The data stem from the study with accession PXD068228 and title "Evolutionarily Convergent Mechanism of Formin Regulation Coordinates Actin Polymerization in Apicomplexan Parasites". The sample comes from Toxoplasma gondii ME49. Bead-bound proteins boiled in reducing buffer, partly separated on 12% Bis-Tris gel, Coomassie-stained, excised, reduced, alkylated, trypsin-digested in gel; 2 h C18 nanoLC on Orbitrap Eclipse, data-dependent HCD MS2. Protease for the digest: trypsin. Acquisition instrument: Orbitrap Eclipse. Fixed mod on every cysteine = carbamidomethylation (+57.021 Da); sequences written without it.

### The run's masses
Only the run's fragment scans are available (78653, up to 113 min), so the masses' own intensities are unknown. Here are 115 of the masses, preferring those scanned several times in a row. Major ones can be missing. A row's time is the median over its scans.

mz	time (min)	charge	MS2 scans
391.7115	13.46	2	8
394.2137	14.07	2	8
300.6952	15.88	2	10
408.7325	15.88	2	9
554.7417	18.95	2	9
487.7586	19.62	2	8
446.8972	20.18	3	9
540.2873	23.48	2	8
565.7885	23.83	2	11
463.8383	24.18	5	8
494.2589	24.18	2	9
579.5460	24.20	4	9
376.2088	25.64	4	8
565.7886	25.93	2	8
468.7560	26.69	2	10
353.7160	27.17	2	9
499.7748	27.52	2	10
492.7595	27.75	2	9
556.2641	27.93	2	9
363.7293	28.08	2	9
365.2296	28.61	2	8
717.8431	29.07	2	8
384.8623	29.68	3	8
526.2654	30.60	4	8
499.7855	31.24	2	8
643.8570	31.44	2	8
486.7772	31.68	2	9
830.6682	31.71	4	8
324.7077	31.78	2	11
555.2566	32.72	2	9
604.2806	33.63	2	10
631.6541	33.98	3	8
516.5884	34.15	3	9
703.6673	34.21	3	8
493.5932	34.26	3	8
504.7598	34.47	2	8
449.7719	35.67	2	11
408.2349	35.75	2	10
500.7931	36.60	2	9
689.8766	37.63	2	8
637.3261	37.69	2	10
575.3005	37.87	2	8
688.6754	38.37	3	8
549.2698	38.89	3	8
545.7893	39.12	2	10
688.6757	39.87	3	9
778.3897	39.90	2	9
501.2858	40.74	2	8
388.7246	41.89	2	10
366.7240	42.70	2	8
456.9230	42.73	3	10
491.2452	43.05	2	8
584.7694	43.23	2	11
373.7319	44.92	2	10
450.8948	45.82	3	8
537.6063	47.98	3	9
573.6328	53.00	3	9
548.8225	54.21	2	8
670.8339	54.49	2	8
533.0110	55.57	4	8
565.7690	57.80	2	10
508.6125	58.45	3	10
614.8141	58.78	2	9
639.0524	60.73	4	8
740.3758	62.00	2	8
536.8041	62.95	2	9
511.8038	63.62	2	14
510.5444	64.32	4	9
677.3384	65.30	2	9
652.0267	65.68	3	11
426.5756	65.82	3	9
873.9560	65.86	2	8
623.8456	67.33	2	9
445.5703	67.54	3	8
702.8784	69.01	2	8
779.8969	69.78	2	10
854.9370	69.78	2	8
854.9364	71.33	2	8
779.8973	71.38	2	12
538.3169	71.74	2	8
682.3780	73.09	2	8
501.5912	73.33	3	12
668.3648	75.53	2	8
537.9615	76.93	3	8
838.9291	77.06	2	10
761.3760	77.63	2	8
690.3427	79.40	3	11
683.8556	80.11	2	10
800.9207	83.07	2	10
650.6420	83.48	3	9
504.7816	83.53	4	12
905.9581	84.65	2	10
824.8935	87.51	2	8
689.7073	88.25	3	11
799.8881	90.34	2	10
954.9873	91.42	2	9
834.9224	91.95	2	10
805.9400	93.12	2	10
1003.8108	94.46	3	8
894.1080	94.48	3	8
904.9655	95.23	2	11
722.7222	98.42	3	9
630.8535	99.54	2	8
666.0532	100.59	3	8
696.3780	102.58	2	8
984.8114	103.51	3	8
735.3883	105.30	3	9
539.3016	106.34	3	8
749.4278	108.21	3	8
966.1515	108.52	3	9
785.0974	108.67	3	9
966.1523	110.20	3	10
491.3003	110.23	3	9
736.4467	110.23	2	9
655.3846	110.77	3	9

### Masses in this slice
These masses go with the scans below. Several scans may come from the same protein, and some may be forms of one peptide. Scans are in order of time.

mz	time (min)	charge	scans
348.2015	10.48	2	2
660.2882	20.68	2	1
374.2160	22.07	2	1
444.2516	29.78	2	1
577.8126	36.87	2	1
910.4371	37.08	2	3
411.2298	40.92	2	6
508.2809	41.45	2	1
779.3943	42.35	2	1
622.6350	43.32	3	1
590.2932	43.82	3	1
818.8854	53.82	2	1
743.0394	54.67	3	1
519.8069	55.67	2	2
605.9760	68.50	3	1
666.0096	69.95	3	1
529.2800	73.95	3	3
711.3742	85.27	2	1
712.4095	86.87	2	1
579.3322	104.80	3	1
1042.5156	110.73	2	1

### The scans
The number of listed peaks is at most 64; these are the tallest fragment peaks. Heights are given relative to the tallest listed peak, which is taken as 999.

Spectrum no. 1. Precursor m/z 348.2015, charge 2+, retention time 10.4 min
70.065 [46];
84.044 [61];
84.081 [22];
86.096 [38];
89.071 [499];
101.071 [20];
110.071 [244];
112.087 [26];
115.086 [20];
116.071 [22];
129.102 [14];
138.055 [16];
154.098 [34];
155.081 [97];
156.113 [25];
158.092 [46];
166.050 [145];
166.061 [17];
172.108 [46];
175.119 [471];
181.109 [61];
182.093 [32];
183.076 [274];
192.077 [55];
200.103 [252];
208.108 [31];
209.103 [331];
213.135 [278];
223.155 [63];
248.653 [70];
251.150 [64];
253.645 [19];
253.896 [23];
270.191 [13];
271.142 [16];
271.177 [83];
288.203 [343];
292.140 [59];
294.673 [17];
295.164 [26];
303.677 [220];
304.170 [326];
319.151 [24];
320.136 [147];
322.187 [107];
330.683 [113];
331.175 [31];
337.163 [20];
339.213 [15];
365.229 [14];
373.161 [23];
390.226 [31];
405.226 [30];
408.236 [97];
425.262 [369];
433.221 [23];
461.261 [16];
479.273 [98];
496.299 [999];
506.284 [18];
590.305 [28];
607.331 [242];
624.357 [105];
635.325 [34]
Peak assignments: -
Peptide: no confident match

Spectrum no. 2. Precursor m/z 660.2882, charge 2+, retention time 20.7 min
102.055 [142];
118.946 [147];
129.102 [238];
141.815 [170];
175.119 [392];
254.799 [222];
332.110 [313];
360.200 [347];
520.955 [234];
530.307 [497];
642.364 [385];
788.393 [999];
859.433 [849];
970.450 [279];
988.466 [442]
Peak assignments: 175.119: y1 +R; 360.200: y4 +GAG; 530.307: y6 +GL; 788.393: y8 +EE; 859.433: y9 +A; 988.466: y10 +E; 332.110: b3 +SDE; 102.055: E immonium
Peptide: SDEEAEEGLGAGR
Certainty: secure
Not ruled out: none close

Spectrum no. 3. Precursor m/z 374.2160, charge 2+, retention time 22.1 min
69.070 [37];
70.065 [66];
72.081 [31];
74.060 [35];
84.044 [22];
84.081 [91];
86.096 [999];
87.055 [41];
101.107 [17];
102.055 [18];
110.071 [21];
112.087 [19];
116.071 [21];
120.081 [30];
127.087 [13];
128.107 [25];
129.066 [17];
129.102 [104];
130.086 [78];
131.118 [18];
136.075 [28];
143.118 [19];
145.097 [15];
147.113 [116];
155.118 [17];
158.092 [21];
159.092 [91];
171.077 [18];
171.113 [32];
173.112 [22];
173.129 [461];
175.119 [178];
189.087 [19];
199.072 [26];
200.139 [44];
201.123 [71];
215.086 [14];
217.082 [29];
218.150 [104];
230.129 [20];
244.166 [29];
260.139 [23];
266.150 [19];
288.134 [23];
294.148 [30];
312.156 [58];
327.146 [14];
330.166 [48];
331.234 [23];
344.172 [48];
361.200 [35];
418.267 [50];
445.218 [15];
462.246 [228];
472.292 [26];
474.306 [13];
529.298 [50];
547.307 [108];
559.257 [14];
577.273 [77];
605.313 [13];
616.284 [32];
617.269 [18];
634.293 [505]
Peak assignments: 147.113: y1 +K; 218.150: y2 +A; 331.234: y3 +L; 418.267: y4 +S; 547.307: y5 +E; 201.123: b2 +SL; 330.166: b3 +E; 129.102: y1-H2O; 130.086: y1-NH3; 200.139: y2-H2O; 529.298: y5-H2O; 312.156: b3-H2O; 173.129: a2; 189.087: int(ES-CO); 199.072: int(ES-H2O); 217.082: int(ES); 84.044: E-H2O immonium; 84.081: K-NH3 immonium; 86.096: L/I immonium; 101.107: K immonium; 102.055: E immonium
Peptide: SLESLAK
Certainty: secure
Not ruled out: none close

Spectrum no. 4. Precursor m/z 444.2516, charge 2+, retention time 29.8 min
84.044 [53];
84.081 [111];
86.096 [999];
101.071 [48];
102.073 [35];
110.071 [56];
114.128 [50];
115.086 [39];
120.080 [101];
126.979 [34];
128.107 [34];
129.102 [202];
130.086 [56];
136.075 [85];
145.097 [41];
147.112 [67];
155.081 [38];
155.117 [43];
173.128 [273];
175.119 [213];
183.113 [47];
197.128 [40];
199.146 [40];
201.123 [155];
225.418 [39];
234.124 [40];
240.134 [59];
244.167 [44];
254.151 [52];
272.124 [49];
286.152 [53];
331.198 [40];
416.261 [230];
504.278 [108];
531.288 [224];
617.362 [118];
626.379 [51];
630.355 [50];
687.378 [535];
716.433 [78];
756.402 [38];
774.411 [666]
Peak assignments: 175.119: y1 +R; 416.261: y3 +LQ; 531.288: y4 +D; 630.355: y5 +V; 687.378: y6 +G; 774.411: y7 +S; 201.123: b2 +LS; 286.152: y2-NH3; 756.402: y7-H2O; 183.113: b2-H2O; 240.134: b3-H2O; 173.128: a2; 272.124: int(GVD); 84.044: Q-NH3 immonium; 86.096: L/I immonium; 101.071: Q immonium
Peptide: LSGVDLQR
Certainty: secure
Not ruled out: none close

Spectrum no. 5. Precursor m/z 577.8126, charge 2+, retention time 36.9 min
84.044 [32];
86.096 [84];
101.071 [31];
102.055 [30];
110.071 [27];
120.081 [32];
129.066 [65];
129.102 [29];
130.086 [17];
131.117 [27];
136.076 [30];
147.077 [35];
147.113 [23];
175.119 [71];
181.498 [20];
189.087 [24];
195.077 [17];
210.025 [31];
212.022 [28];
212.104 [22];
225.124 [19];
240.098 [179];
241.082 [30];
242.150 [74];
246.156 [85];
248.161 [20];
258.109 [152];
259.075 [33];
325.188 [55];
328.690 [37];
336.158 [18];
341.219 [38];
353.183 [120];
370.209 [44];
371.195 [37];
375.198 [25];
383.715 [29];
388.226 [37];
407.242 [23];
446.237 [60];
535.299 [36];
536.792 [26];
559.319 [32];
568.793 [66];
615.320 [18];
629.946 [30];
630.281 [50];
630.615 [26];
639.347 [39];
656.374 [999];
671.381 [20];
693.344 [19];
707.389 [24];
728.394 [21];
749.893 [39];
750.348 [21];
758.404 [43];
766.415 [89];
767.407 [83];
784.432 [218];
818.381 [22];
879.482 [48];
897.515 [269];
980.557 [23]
Peak assignments: 175.119: y1 +R; 246.156: y2 +A; 375.198: y3 +E; 446.237: y4 +A; 559.319: y5 +L; 656.374: y6 +P; 328.690: y6(2+); 784.432: y7 +Q; 897.515: y8 +L; 258.109: b2 +EQ; 371.195: b3 +L; 639.347: y6-NH3; 766.415: y7-H2O; 767.407: y7-NH3; 383.715: y7-H2O(2+); 240.098: b2-H2O; 241.082: b2-NH3; 353.183: b3-H2O; 102.055: a1; 242.150: int(QL); 370.209: int(QLQ); 84.044: E-H2O immonium; 86.096: L/I immonium; 101.071: Q immonium
Peptide: EQLQPLAEAR
Certainty: secure
Not ruled out: none close

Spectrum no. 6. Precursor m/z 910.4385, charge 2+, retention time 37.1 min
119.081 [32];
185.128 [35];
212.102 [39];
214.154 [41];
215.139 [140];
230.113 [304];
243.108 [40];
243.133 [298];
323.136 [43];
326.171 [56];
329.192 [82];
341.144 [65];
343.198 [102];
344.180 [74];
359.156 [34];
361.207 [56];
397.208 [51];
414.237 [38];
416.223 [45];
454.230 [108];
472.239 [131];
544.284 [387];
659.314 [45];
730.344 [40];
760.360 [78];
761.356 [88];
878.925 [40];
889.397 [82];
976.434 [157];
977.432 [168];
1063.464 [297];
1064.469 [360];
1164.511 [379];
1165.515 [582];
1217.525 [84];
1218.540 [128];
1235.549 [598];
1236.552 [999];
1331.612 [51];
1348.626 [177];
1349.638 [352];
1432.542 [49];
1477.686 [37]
Peak assignments: 329.192: y3 +GPR; 416.223: y4 +S; 544.284: y6 +GA; 659.314: y7 +D; 760.360: y8 +T; 889.397: y9 +E; 976.434: y10 +S; 1063.464: y11 +S; 1164.511: y12 +T; 1235.549: y13 +A; 1348.626: y14 +I; 243.133: b2 +LE; 344.180: b3 +T; 472.239: b4 +Q; 1217.525: y13-H2O; 1218.540: y13-NH3; 1331.612: y14-NH3; 730.344: y15-NH3(2+); 326.171: b3-H2O; 454.230: b4-H2O; 215.139: a2; 185.128: int(IA); 212.102: int(TQ-H2O); 230.113: int(TQ); 341.144: int(ETQ-H2O); 343.198: int(TQI); 359.156: int(ETQ); 977.432: y10 13C; 1064.469: y11 13C
Peptide: LETQIATSSETDGASGPR
Certainty: secure
Not ruled out: none close

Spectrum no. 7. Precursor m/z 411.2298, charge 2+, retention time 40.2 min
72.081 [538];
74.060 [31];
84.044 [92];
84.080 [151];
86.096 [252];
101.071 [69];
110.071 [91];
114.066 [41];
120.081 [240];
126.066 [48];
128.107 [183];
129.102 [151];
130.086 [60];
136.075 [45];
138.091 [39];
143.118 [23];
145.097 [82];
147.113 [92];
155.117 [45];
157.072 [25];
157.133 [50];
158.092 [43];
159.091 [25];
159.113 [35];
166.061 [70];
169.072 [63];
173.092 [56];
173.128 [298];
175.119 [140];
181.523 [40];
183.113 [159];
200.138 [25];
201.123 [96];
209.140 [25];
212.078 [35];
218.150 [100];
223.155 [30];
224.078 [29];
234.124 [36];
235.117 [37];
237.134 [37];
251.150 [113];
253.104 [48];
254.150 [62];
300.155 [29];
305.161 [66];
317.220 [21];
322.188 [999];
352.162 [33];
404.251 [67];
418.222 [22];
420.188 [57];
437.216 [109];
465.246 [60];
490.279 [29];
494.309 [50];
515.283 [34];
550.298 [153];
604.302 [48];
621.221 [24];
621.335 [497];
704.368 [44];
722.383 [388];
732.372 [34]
Peak assignments: 175.119: y1 +R; 322.188: y2 +F; 437.216: y3 +D; 550.298: y4 +L; 621.335: y5 +A; 722.383: y6 +T; 201.123: b2 +VT; 158.092: y1-NH3; 305.161: y2-NH3; 420.188: y3-NH3; 704.368: y6-H2O; 183.113: b2-H2O; 254.150: b3-H2O; 173.128: a2; 145.097: int(TA-CO); 173.092: int(TA); 300.155: int(ALD); 72.081: V immonium; 74.060: T immonium; 86.096: L/I immonium; 120.081: F immonium
Peptide: VTALDFR
Certainty: secure
Not ruled out: none close

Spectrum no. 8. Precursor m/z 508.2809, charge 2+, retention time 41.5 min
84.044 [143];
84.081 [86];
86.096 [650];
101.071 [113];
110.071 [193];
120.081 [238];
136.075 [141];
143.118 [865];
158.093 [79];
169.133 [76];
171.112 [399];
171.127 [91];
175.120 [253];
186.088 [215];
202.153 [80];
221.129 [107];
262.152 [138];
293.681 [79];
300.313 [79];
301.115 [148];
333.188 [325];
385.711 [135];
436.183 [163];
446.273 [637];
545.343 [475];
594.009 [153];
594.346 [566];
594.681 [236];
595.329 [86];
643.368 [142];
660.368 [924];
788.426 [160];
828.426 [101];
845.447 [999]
Peak assignments: 175.120: y1 +R; 262.152: y2 +S; 333.188: y3 +A; 446.273: y4 +L; 545.343: y5 +V; 660.368: y6 +D; 788.426: y7 +Q; 845.447: y8 +G; 171.112: b2 +GL; 158.093: y1-NH3; 385.711: y7-H2O(2+); 828.426: y8-NH3; 143.118: a2; 186.088: int(GQ); 301.115: int(GQD); 84.044: Q-NH3 immonium; 86.096: L/I immonium; 101.071: Q immonium
Peptide: GLGQDVLASR
Certainty: secure
Not ruled out: none close

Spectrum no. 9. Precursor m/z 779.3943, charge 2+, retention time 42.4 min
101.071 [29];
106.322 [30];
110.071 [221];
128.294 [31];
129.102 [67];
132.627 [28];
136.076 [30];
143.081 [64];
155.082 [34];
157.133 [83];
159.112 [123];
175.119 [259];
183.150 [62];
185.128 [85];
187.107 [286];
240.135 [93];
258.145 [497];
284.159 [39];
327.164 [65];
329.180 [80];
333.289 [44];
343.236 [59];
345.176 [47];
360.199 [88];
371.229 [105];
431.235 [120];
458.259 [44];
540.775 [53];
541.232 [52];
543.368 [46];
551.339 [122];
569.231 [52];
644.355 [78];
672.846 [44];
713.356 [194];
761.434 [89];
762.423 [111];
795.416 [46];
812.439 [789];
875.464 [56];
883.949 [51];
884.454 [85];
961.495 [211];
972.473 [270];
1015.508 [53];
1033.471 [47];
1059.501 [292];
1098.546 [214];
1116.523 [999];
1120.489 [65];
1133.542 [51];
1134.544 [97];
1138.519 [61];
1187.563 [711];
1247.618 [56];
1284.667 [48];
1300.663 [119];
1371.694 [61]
Peak assignments: 175.119: y1 +R; 360.199: y4 +GAG; 431.235: y5 +A; 644.355: y7 +NV; 812.439: y9 +PA; 972.473: y10 +C; 1059.501: y11 +S; 1116.523: y12 +G; 1187.563: y13 +A; 1300.663: y14 +L; 1371.694: y15 +A; 187.107: b2 +SV; 258.145: b3 +A; 371.229: b4 +L; 795.416: y9-NH3; 240.135: b3-H2O; 159.112: a2; 343.236: a4; 157.133: int(AL-CO); 185.128: int(AL); 329.180: int(LAGS)
Peptide: SVALAGSCPANVAGAGR
Certainty: secure
Not ruled out: none close

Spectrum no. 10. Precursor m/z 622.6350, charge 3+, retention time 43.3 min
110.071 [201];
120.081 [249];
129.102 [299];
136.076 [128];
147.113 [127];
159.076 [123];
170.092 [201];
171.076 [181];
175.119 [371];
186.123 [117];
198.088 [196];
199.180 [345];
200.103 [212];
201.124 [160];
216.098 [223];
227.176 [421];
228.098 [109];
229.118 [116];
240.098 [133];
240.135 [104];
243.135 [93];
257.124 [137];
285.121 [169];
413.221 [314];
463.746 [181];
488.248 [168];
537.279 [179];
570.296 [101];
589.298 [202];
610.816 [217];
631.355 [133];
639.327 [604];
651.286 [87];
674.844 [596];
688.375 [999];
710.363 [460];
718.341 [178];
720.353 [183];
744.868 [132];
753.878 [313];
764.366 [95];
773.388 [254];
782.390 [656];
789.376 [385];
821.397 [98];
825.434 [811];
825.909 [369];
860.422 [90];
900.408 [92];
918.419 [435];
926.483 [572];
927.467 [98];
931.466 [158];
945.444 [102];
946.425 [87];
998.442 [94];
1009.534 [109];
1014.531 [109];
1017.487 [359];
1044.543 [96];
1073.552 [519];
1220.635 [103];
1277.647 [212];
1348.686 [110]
Peak assignments: 175.119: y1 +R; 631.355: y6; 688.375: y7 +G; 825.434: y8 +H; 413.221: y8(2+); 926.483: y9 +T; 463.746: y9(2+); 1073.552: y10 +F; 537.279: y10(2+); 610.816: y11(2+) +F; 1277.647: y12 +G; 639.327: y12(2+); 1348.686: y13 +A; 674.844: y13(2+); 710.363: y14(2+) +A; 753.878: y15(2+) +S; 782.390: y16(2+) +G; 825.909: y17(2+) +S; 216.098: b3 +GGT; 744.868: y15-H2O(2+); 773.388: y16-H2O(2+); 198.088: b3-H2O; 285.121: b4-H2O; 159.076: int(GT); 200.103: int(AAG); 110.071: H immonium; 120.081: F immonium
Peptide: GGTSGSAAGFFTHGGVQTAR
Certainty: secure
Not ruled out: none close
Likely co-fragmented peptide: LLVEAETPTDR, 2+, precursor 622.33. Ions: 227.176: b2; 488.248: y4; 589.298: y5; 718.341: y6; 789.376: y7; 918.419: y8; 1017.487: y9

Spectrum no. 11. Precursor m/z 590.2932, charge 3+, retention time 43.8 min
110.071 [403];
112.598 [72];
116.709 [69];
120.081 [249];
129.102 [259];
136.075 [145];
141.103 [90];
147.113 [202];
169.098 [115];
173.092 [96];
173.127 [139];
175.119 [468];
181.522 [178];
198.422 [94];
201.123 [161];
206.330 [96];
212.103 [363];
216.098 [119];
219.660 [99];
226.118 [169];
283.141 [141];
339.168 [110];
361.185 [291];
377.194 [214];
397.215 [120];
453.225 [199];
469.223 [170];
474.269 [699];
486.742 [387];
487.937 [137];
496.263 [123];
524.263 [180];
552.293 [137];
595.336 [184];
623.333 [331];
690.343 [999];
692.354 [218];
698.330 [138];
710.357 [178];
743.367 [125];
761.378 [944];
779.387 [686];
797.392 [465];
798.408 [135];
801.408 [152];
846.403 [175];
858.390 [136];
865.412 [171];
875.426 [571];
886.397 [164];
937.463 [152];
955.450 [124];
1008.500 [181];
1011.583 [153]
Peak assignments: 175.119: y1 +R; 361.185: y3 +AD; 474.269: y4 +L; 690.343: y6 +TD; 761.378: y7 +A; 875.426: y8 +N; 486.742: y9(2+) +P; 169.098: b2 +AP; 377.194: b4 +AH; 524.263: b5 +F; 623.333: b6 +V; 710.357: b7 +S; 797.392: b8 +S; 1008.500: b10 +PN; 743.367: y7-H2O; 858.390: y8-NH3; 955.450: y9-NH3; 692.354: b7-H2O; 779.387: b8-H2O; 141.103: a2; 595.336: a6; 173.092: int(AT); 212.103: int(PN); 283.141: int(PNA); 453.225: int(PAHF); 552.293: int(PAHFV); 110.071: H immonium; 120.081: F immonium
Peptide: APAHFVSSPNATDLADR
Certainty: secure
Not ruled out: none close

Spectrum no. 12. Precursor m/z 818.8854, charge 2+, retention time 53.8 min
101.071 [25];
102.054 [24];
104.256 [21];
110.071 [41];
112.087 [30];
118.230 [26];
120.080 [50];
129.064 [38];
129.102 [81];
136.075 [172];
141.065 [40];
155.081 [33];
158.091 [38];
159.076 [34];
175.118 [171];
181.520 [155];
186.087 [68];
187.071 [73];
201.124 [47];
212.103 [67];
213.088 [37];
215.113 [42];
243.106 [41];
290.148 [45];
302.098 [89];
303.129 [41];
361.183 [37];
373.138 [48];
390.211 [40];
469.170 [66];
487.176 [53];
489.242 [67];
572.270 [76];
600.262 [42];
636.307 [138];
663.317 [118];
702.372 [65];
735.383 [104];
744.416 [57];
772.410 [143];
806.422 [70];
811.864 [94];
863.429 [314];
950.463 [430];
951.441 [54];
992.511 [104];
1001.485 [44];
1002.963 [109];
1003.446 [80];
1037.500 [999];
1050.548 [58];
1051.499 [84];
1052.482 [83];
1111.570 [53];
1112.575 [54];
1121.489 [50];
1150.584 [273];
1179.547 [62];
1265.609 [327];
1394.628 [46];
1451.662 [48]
Peak assignments: 175.118: y1 +R; 290.148: y2 +D; 361.183: y3 +A; 489.242: y4 +Q; 636.307: y5 +F; 735.383: y6 +V; 806.422: y7 +A; 863.429: y8 +G; 950.463: y9 +S; 1037.500: y10 +S; 1150.584: y11 +I; 1265.609: y12 +D; 1394.628: y13 +E; 1451.662: y14 +G; 186.087: b3 +GGA; 243.106: b4 +G; 487.176: b6 +ED; 600.262: b7 +I; 469.170: b6-H2O; 158.091: a3; 215.113: a4; 572.270: a7; 129.064: int(GA); 159.076: int(GE-CO); 187.071: int(GE); 201.124: int(IS); 302.098: int(GED); 303.129: int(SSGA); 101.071: Q immonium; 102.054: E immonium; 112.087: R-NH3 immonium; 120.080: F immonium
Peptide: GGAGEDISSGAVFQADR
Certainty: secure
Not ruled out: none close

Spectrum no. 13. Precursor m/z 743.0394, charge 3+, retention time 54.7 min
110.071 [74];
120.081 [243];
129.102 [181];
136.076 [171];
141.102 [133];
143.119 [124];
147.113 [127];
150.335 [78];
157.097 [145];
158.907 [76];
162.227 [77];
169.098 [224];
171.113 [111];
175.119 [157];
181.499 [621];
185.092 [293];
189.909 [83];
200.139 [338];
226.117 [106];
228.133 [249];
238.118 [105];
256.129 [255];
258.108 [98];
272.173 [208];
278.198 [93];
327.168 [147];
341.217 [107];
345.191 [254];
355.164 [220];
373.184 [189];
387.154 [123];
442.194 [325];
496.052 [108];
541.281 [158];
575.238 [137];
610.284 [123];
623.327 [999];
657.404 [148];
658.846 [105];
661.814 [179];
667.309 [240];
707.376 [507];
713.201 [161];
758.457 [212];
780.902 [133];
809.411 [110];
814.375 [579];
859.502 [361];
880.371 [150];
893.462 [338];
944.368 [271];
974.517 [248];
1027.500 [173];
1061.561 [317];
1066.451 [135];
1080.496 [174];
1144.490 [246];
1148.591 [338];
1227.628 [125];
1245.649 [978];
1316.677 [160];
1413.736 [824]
Peak assignments: 175.119: y1 +R; 272.173: y2 +P; 657.404: y6; 758.457: y7 +T; 859.502: y8 +T; 974.517: y9 +D; 1061.561: y10 +S; 1148.591: y11 +S; 1245.649: y12 +P; 623.327: y12(2+); 1316.677: y13 +A; 658.846: y13(2+); 1413.736: y14 +P; 707.376: y14(2+); 780.902: y15(2+) +F; 809.411: y16(2+) +G; 893.462: y18(2+) +PA; 185.092: b2 +SP; 256.129: b3 +A; 327.168: b4 +A; 442.194: b5 +D; 610.284: b7 +PA; 667.309: b8 +G; 814.375: b9 +F; 1227.628: y12-H2O; 238.118: b3-H2O; 157.097: a2; 228.133: a3; 141.102: int(PA-CO); 169.098: int(PA); 226.117: int(PAG); 258.108: int(AAD); 355.164: int(PAAD); 387.154: int(PSSD); 541.281: int(PAGFPA); 120.081: F immonium
Peptide: SPAADPAGFPAPSSDTTGSLKPR
Certainty: secure
Not ruled out: none close

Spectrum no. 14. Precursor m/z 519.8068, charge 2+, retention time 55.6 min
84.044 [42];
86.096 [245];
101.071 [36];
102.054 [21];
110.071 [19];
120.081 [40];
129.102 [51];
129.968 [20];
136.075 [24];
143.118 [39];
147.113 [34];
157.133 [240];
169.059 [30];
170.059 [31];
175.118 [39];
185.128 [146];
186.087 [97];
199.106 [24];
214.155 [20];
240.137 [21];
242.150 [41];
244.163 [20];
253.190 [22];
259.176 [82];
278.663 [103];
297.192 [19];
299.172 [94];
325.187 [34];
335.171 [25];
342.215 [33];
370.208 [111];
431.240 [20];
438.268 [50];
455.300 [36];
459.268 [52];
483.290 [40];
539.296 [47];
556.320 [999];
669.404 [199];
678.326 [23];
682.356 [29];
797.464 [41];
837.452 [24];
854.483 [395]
Peak assignments: 175.118: y1 +R; 459.268: y5; 556.320: y6 +P; 278.663: y6(2+); 669.404: y7 +L; 797.464: y8 +Q; 854.483: y9 +G; 185.128: b2 +AL; 242.150: b3 +G; 370.208: b4 +Q; 483.290: b5 +L; 539.296: y6-NH3; 837.452: y9-NH3; 157.133: a2; 214.155: a3; 342.215: a4; 455.300: a5; 186.087: int(GQ); 299.172: int(LGQ); 325.187: int(LPGG); 84.044: Q-NH3 immonium; 86.096: L/I immonium; 101.071: Q immonium
Peptide: ALGQLPGGLGR
Certainty: secure
Not ruled out: none close

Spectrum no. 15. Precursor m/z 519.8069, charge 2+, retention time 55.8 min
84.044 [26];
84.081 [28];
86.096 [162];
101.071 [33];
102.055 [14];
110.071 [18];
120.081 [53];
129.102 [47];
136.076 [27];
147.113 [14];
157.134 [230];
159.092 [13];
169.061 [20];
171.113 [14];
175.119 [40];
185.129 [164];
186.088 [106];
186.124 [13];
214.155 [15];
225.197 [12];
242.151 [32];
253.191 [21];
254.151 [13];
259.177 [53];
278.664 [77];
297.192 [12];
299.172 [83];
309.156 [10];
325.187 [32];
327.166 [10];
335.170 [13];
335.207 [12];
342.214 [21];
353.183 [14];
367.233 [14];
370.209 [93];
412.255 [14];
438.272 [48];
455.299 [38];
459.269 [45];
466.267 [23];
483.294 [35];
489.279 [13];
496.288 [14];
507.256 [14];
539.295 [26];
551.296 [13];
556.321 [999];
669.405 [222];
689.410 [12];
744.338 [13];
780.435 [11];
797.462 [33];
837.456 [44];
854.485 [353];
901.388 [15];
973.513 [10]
Same precursor as scan 14 and at about the same time. Shared peaks include scan 14's b5, y1, y5, y6, y6(2+), y7, y8 and y9.
Peak assignments: 175.119: y1 +R; 459.269: y5; 556.321: y6 +P; 278.664: y6(2+); 669.405: y7 +L; 335.207: y7(2+); 797.462: y8 +Q; 854.485: y9 +G; 185.129: b2 +AL; 242.151: b3 +G; 370.209: b4 +Q; 483.294: b5 +L; 539.295: y6-NH3; 780.435: y8-NH3; 837.456: y9-NH3; 353.183: b4-NH3; 466.267: b5-NH3; 157.134: a2; 214.155: a3; 342.214: a4; 455.299: a5; 171.113: int(LG); 186.088: int(GQ); 299.172: int(LGQ); 325.187: int(LPGG); 412.255: int(LGQL); 84.044: Q-NH3 immonium; 86.096: L/I immonium; 101.071: Q immonium
Peptide: ALGQLPGGLGR
Certainty: secure
Not ruled out: none close

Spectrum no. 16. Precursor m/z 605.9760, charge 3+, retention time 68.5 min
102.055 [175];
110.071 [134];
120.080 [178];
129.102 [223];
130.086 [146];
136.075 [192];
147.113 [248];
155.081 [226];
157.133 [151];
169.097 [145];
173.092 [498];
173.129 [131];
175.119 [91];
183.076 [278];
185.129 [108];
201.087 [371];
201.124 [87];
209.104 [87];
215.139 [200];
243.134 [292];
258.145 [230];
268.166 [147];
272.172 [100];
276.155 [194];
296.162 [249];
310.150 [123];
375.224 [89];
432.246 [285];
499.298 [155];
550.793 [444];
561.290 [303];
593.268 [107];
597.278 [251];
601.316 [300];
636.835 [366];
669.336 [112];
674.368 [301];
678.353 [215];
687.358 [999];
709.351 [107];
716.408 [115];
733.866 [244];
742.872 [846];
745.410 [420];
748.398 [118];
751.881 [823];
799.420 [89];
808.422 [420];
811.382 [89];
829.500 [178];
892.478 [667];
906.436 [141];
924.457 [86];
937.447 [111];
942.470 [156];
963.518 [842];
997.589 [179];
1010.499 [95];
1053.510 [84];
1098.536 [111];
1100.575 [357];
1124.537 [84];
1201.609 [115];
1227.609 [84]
Peak assignments: 147.113: y1 +K; 276.155: y2 +E; 375.224: y3 +V; 432.246: y4 +G; 561.290: y5 +E; 674.368: y6 +L; 745.410: y7 +A; 892.478: y8 +F; 963.518: y9 +A; 1100.575: y10 +H; 550.793: y10(2+); 1201.609: y11 +T; 601.316: y11(2+); 636.835: y12(2+) +A; 687.358: y13(2+) +T; 751.881: y14(2+) +E; 808.422: y15(2+) +L; 201.087: b2 +EA; 129.102: y1-H2O; 130.086: y1-NH3; 258.145: y2-H2O; 678.353: y13-H2O(2+); 742.872: y14-H2O(2+); 799.420: y15-H2O(2+); 183.076: b2-H2O; 296.162: b3-H2O; 906.436: b9-H2O; 1053.510: b10-H2O; 1124.537: b11-H2O; 102.055: a1; 173.092: a2; 157.133: int(AL-CO); 185.129: int(AL); 209.104: int(HA); 215.139: int(LE-CO); 243.134: int(LE); 310.150: int(ATH); 110.071: H immonium; 120.080: F immonium
Peptide: EALETATHAFALEGVEK
Certainty: secure
Not ruled out: none close

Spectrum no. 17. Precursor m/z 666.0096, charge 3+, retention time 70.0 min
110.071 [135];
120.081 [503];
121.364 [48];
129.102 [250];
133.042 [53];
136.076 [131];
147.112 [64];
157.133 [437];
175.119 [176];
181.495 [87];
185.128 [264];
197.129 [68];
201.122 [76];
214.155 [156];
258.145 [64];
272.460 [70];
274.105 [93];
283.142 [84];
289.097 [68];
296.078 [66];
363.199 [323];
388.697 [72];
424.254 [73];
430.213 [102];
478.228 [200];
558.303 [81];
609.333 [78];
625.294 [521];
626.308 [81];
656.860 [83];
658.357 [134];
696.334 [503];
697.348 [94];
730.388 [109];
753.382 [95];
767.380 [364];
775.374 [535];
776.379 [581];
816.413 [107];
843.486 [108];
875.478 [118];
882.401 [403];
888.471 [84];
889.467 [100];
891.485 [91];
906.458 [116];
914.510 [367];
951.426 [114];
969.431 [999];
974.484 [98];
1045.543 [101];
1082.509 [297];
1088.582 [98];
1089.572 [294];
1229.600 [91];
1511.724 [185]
Peak assignments: 175.119: y1 +R; 363.199: y3 +ST; 478.228: y4 +D; 625.294: y5 +F; 696.334: y6 +A; 767.380: y7 +A; 882.401: y8 +D; 969.431: y9 +S; 1082.509: y10 +L; 1229.600: y11 +F; 1511.724: y14 +PNA; 906.458: y17(2+) +ATK; 185.128: b2 +AL; 914.510: b9; 951.426: y9-H2O; 157.133: a2; 274.105: int(SDA); 283.142: int(PNA); 430.213: int(PNAF); 120.081: F immonium
Peptide: ALATKPNAFLSDAAFDSTR
Certainty: secure
Not ruled out: none close

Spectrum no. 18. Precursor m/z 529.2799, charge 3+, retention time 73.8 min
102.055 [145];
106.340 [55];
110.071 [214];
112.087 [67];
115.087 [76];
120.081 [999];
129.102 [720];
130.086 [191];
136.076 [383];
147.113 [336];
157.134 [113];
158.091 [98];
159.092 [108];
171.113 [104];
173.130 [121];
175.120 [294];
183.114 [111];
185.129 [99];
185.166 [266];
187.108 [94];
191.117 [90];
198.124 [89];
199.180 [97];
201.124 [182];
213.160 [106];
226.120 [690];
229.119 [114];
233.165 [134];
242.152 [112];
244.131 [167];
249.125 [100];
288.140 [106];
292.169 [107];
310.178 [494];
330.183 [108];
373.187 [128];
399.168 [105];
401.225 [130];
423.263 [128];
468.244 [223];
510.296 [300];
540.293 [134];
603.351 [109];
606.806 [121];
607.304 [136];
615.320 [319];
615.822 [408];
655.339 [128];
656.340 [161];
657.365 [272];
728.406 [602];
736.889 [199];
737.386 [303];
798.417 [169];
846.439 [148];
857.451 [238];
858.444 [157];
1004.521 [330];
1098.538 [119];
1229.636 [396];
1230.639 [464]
Peak assignments: 147.113: y1 +K; 310.178: y2 +Y; 423.263: y3 +L; 510.296: y4 +S; 657.365: y5 +F; 728.406: y6 +A; 857.451: y7 +E; 1004.521: y8 +F; 1229.636: y10 +PQ; 615.320: y10(2+); 736.889: y12(2+) +DK; 229.119: b2 +LD; 858.444: b7; 129.102: y1-H2O; 130.086: y1-NH3; 292.169: y2-H2O; 606.806: y10-NH3(2+); 201.124: a2; 198.124: int(PQ-CO); 226.120: int(PQ); 244.131: int(DK); 102.055: E immonium; 120.081: F immonium; 136.076: Y immonium; 607.304: y10-NH3(2+) 13C; 615.822: y10(2+) 13C; 737.386: y12(2+) 13C; 1230.639: y10 13C
Peptide: LDKPQFEAFSLYK
Certainty: secure
Not ruled out: none close

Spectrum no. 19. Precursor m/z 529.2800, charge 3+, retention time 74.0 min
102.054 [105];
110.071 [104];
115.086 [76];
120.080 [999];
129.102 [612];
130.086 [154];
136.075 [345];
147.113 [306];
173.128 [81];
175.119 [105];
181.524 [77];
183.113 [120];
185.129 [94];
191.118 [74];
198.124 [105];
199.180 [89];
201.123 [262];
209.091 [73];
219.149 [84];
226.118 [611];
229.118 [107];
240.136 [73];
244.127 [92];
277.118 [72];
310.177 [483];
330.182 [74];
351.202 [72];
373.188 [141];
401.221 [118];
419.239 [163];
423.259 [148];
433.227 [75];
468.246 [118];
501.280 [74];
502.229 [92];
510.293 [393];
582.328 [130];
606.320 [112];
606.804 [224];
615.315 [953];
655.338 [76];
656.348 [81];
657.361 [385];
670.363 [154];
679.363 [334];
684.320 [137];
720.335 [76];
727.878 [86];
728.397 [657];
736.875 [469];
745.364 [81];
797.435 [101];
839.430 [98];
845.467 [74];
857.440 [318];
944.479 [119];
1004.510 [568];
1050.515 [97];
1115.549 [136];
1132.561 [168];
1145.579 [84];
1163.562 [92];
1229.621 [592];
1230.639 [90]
The same precursor as scan 18 and at about the same time. Shared peaks include that scan's y4, y5, y6, y7, y8, y10, y10(2+) and y12(2+).
Peak assignments: 147.113: y1 +K; 310.177: y2 +Y; 423.259: y3 +L; 510.293: y4 +S; 657.361: y5 +F; 728.397: y6 +A; 857.440: y7 +E; 1004.510: y8 +F; 1132.561: y9 +Q; 1229.621: y10 +P; 615.315: y10(2+); 679.363: y11(2+) +K; 736.875: y12(2+) +D; 229.118: b2 +LD; 582.328: b5 +KPQ; 1163.562: b10; 129.102: y1-H2O; 130.086: y1-NH3; 839.430: y7-H2O; 1115.549: y9-NH3; 606.804: y10-NH3(2+); 670.363: y11-H2O(2+); 201.123: a2; 198.124: int(PQ-CO); 226.118: int(PQ); 244.127: int(DK); 277.118: int(FE); 373.188: int(PQF); 501.280: int(KPQF); 502.229: int(PQFE); 720.335: int(PQFEAF); 102.054: E immonium; 120.080: F immonium; 136.075: Y immonium
Peptide: LDKPQFEAFSLYK
Certainty: secure
Not ruled out: none close

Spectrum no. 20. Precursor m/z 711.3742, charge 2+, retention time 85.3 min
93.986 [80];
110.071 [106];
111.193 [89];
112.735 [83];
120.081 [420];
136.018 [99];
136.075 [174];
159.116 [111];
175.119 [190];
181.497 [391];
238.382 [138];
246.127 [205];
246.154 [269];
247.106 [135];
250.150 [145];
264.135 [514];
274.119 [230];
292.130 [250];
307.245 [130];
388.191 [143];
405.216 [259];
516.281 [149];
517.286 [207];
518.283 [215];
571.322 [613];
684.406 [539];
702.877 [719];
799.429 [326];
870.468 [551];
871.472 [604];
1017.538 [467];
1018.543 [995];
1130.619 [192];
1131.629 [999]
Peak assignments: 175.119: y1 +R; 246.154: y2 +A; 571.322: y5 +PVE; 684.406: y6 +L; 799.429: y7 +D; 870.468: y8 +A; 1017.538: y9 +F; 1130.619: y10 +L; 292.130: b2 +QY; 405.216: b3 +L; 274.119: b2-H2O; 388.191: b3-NH3; 264.135: a2; 120.081: F immonium; 136.075: Y immonium; 871.472: y8 13C
Peptide: QYLFADLPVEAR
Certainty: secure
Not ruled out: none close

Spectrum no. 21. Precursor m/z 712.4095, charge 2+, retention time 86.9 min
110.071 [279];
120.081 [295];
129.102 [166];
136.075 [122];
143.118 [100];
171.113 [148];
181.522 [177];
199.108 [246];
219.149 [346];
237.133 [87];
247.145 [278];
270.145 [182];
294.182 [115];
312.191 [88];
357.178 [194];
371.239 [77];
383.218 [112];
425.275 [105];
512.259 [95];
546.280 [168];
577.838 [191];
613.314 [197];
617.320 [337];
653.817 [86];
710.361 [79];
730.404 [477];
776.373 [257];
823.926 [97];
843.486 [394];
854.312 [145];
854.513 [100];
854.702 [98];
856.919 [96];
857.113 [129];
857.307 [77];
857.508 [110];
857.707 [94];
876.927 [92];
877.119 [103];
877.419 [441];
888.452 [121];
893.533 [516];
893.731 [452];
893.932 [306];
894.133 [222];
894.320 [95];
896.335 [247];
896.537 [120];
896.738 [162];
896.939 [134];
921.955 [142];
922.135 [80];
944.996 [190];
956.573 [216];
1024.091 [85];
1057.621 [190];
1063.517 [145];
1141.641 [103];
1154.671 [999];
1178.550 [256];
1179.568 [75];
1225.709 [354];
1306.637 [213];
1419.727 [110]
Peak assignments: 546.280: y5; 617.320: y6 +A; 730.404: y7 +L; 843.486: y8 +L; 956.573: y9 +L; 1057.621: y10 +T; 1154.671: y11 +P; 577.838: y11(2+); 1225.709: y12 +A; 199.108: b2 +TP; 270.145: b3 +A; 171.113: a2; 294.182: int(PTL-H2O); 312.191: int(PTL); 425.275: int(PTLL)
Peptide: TPAPTLLLAGGAWR
Certainty: secure
Not ruled out: none close
Likely co-fragmented peptide: VFLENIIKDSVTYTEHAR, 3+, precursor 712.37. Ions: 247.145: b2; 383.218: y3; 512.259: y4; 776.373: y6; 877.419: y7; 1063.517: y9; 1178.550: y10; 1306.637: y11; 1419.727: y12

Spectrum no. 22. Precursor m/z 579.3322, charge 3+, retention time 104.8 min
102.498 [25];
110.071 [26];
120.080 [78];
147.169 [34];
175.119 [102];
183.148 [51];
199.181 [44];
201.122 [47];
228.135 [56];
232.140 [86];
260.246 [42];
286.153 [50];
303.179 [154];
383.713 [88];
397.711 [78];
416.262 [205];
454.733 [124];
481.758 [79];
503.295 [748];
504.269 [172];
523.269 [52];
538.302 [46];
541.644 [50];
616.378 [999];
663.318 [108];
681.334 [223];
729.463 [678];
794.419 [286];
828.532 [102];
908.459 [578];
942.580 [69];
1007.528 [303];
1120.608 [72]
Peak assignments: 175.119: y1 +R; 232.140: y2 +G; 303.179: y3 +A; 416.262: y4 +L; 503.295: y5 +S; 616.378: y6 +L; 729.463: y7 +L; 828.532: y8 +V; 942.580: y9 +N; 523.269: b6; 681.334: b8 +SA; 794.419: b9 +L; 397.711: b9(2+); 908.459: b10 +N; 454.733: b10(2+); 1007.528: b11 +V; 504.269: b11(2+); 1120.608: b12 +L; 286.153: y3-NH3; 663.318: b8-H2O; 201.122: int(LS); 228.135: int(LN); 110.071: H immonium
Peptide: GGGHTLSALNVLLSLAGR
Certainty: secure
Not ruled out: none close

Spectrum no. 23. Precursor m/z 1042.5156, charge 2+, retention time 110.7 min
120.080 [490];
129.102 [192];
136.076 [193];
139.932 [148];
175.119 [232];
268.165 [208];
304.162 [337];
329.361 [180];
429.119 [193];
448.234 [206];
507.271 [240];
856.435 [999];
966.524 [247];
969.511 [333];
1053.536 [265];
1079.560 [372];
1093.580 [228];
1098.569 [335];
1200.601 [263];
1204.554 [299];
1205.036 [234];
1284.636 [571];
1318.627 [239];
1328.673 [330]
Peak assignments: 175.119: y1 +R; 448.234: y3 +WS; 856.435: y7; 969.511: y8 +L; 1098.569: y9 +E; 1284.636: y10 +W
Peptide: AWVTQDVWELPPVDWSR
Certainty: probable
Not ruled out: none close

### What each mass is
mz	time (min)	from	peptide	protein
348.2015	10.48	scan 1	unassigned	-
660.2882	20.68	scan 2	SDEEAEEGLGAGR	mRNA (guanine-N(7))-methyltransferase (A0A7J6K4J3)
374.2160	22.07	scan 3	SLESLAK	ER membrane protein complex subunit 3 (A0A125YFK0)
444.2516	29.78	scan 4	LSGVDLQR	Uncharacterized protein (S8GJL0)
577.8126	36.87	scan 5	EQLQPLAEAR	ER membrane protein complex subunit 3 (A0A125YFK0)
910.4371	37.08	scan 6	LETQIATSSETDGASGPR	mRNA (guanine-N(7))-methyltransferase (A0A7J6K4J3)
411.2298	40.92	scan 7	VTALDFR	Uncharacterized protein (A0A125YGE8)
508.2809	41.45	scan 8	GLGQDVLASR	Uncharacterized protein (S8GJL0)
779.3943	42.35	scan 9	SVALAGSCPANVAGAGR	Uncharacterized protein (A0A125YGE8)
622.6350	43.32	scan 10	GGTSGSAAGFFTHGGVQTAR	Uncharacterized protein (A0A125YGE8)
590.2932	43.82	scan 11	APAHFVSSPNATDLADR	Uncharacterized protein (A0A125YGE8)
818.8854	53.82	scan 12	GGAGEDISSGAVFQADR	Uncharacterized protein (S8GJL0)
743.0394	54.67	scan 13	SPAADPAGFPAPSSDTTGSLKPR	Uncharacterized protein (A0A125YGE8)
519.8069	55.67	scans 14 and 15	ALGQLPGGLGR	mRNA (guanine-N(7))-methyltransferase (A0A7J6K4J3)
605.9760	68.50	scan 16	EALETATHAFALEGVEK	ER membrane protein complex subunit 3 (A0A125YFK0)
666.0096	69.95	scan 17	ALATKPNAFLSDAAFDSTR	Uncharacterized protein (S8GJL0)
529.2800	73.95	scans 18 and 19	LDKPQFEAFSLYK	mRNA (guanine-N(7))-methyltransferase (A0A7J6K4J3)
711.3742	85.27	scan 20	QYLFADLPVEAR	mRNA (guanine-N(7))-methyltransferase (A0A7J6K4J3)
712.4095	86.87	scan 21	TPAPTLLLAGGAWR	mRNA (guanine-N(7))-methyltransferase (A0A7J6K4J3)
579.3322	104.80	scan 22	GGGHTLSALNVLLSLAGR	Uncharacterized protein (S8GJL0)
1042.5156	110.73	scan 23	AWVTQDVWELPPVDWSR	mRNA (guanine-N(7))-methyltransferase (A0A7J6K4J3)

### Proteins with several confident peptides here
- Scans 2, 6, 14, 15, 18, 19, 20, 21 and 23: 7 peptides of mRNA (guanine-N(7))-methyltransferase (TGRH88_079010, A0A7J6K4J3). These scans cover residues 389-401, 569-586, 615-631, 655-668, 677-687, 1046-1057 and 1143-1155 of its 1286 residues.
- Scans 3, 5 and 16: 3 peptides of ER membrane protein complex subunit 3 (TGME49_230100, A0A125YFK0). These scans cover residues 103-109, 203-212 and 251-267 of its 286 residues.
- Scans 4, 8, 12, 17 and 22: 5 peptides of Uncharacterized protein (TGME49_222050, S8GJL0). These scans cover residues 497-515, 923-940 and 1118-1152 of its 1477 residues.
- Scans 7, 9, 10, 11 and 13: 5 peptides of Uncharacterized protein (TGME49_232680, A0A125YGE8). These scans cover residues 408-444, 475-497, 988-1004 and 1309-1315 of its 1738 residues.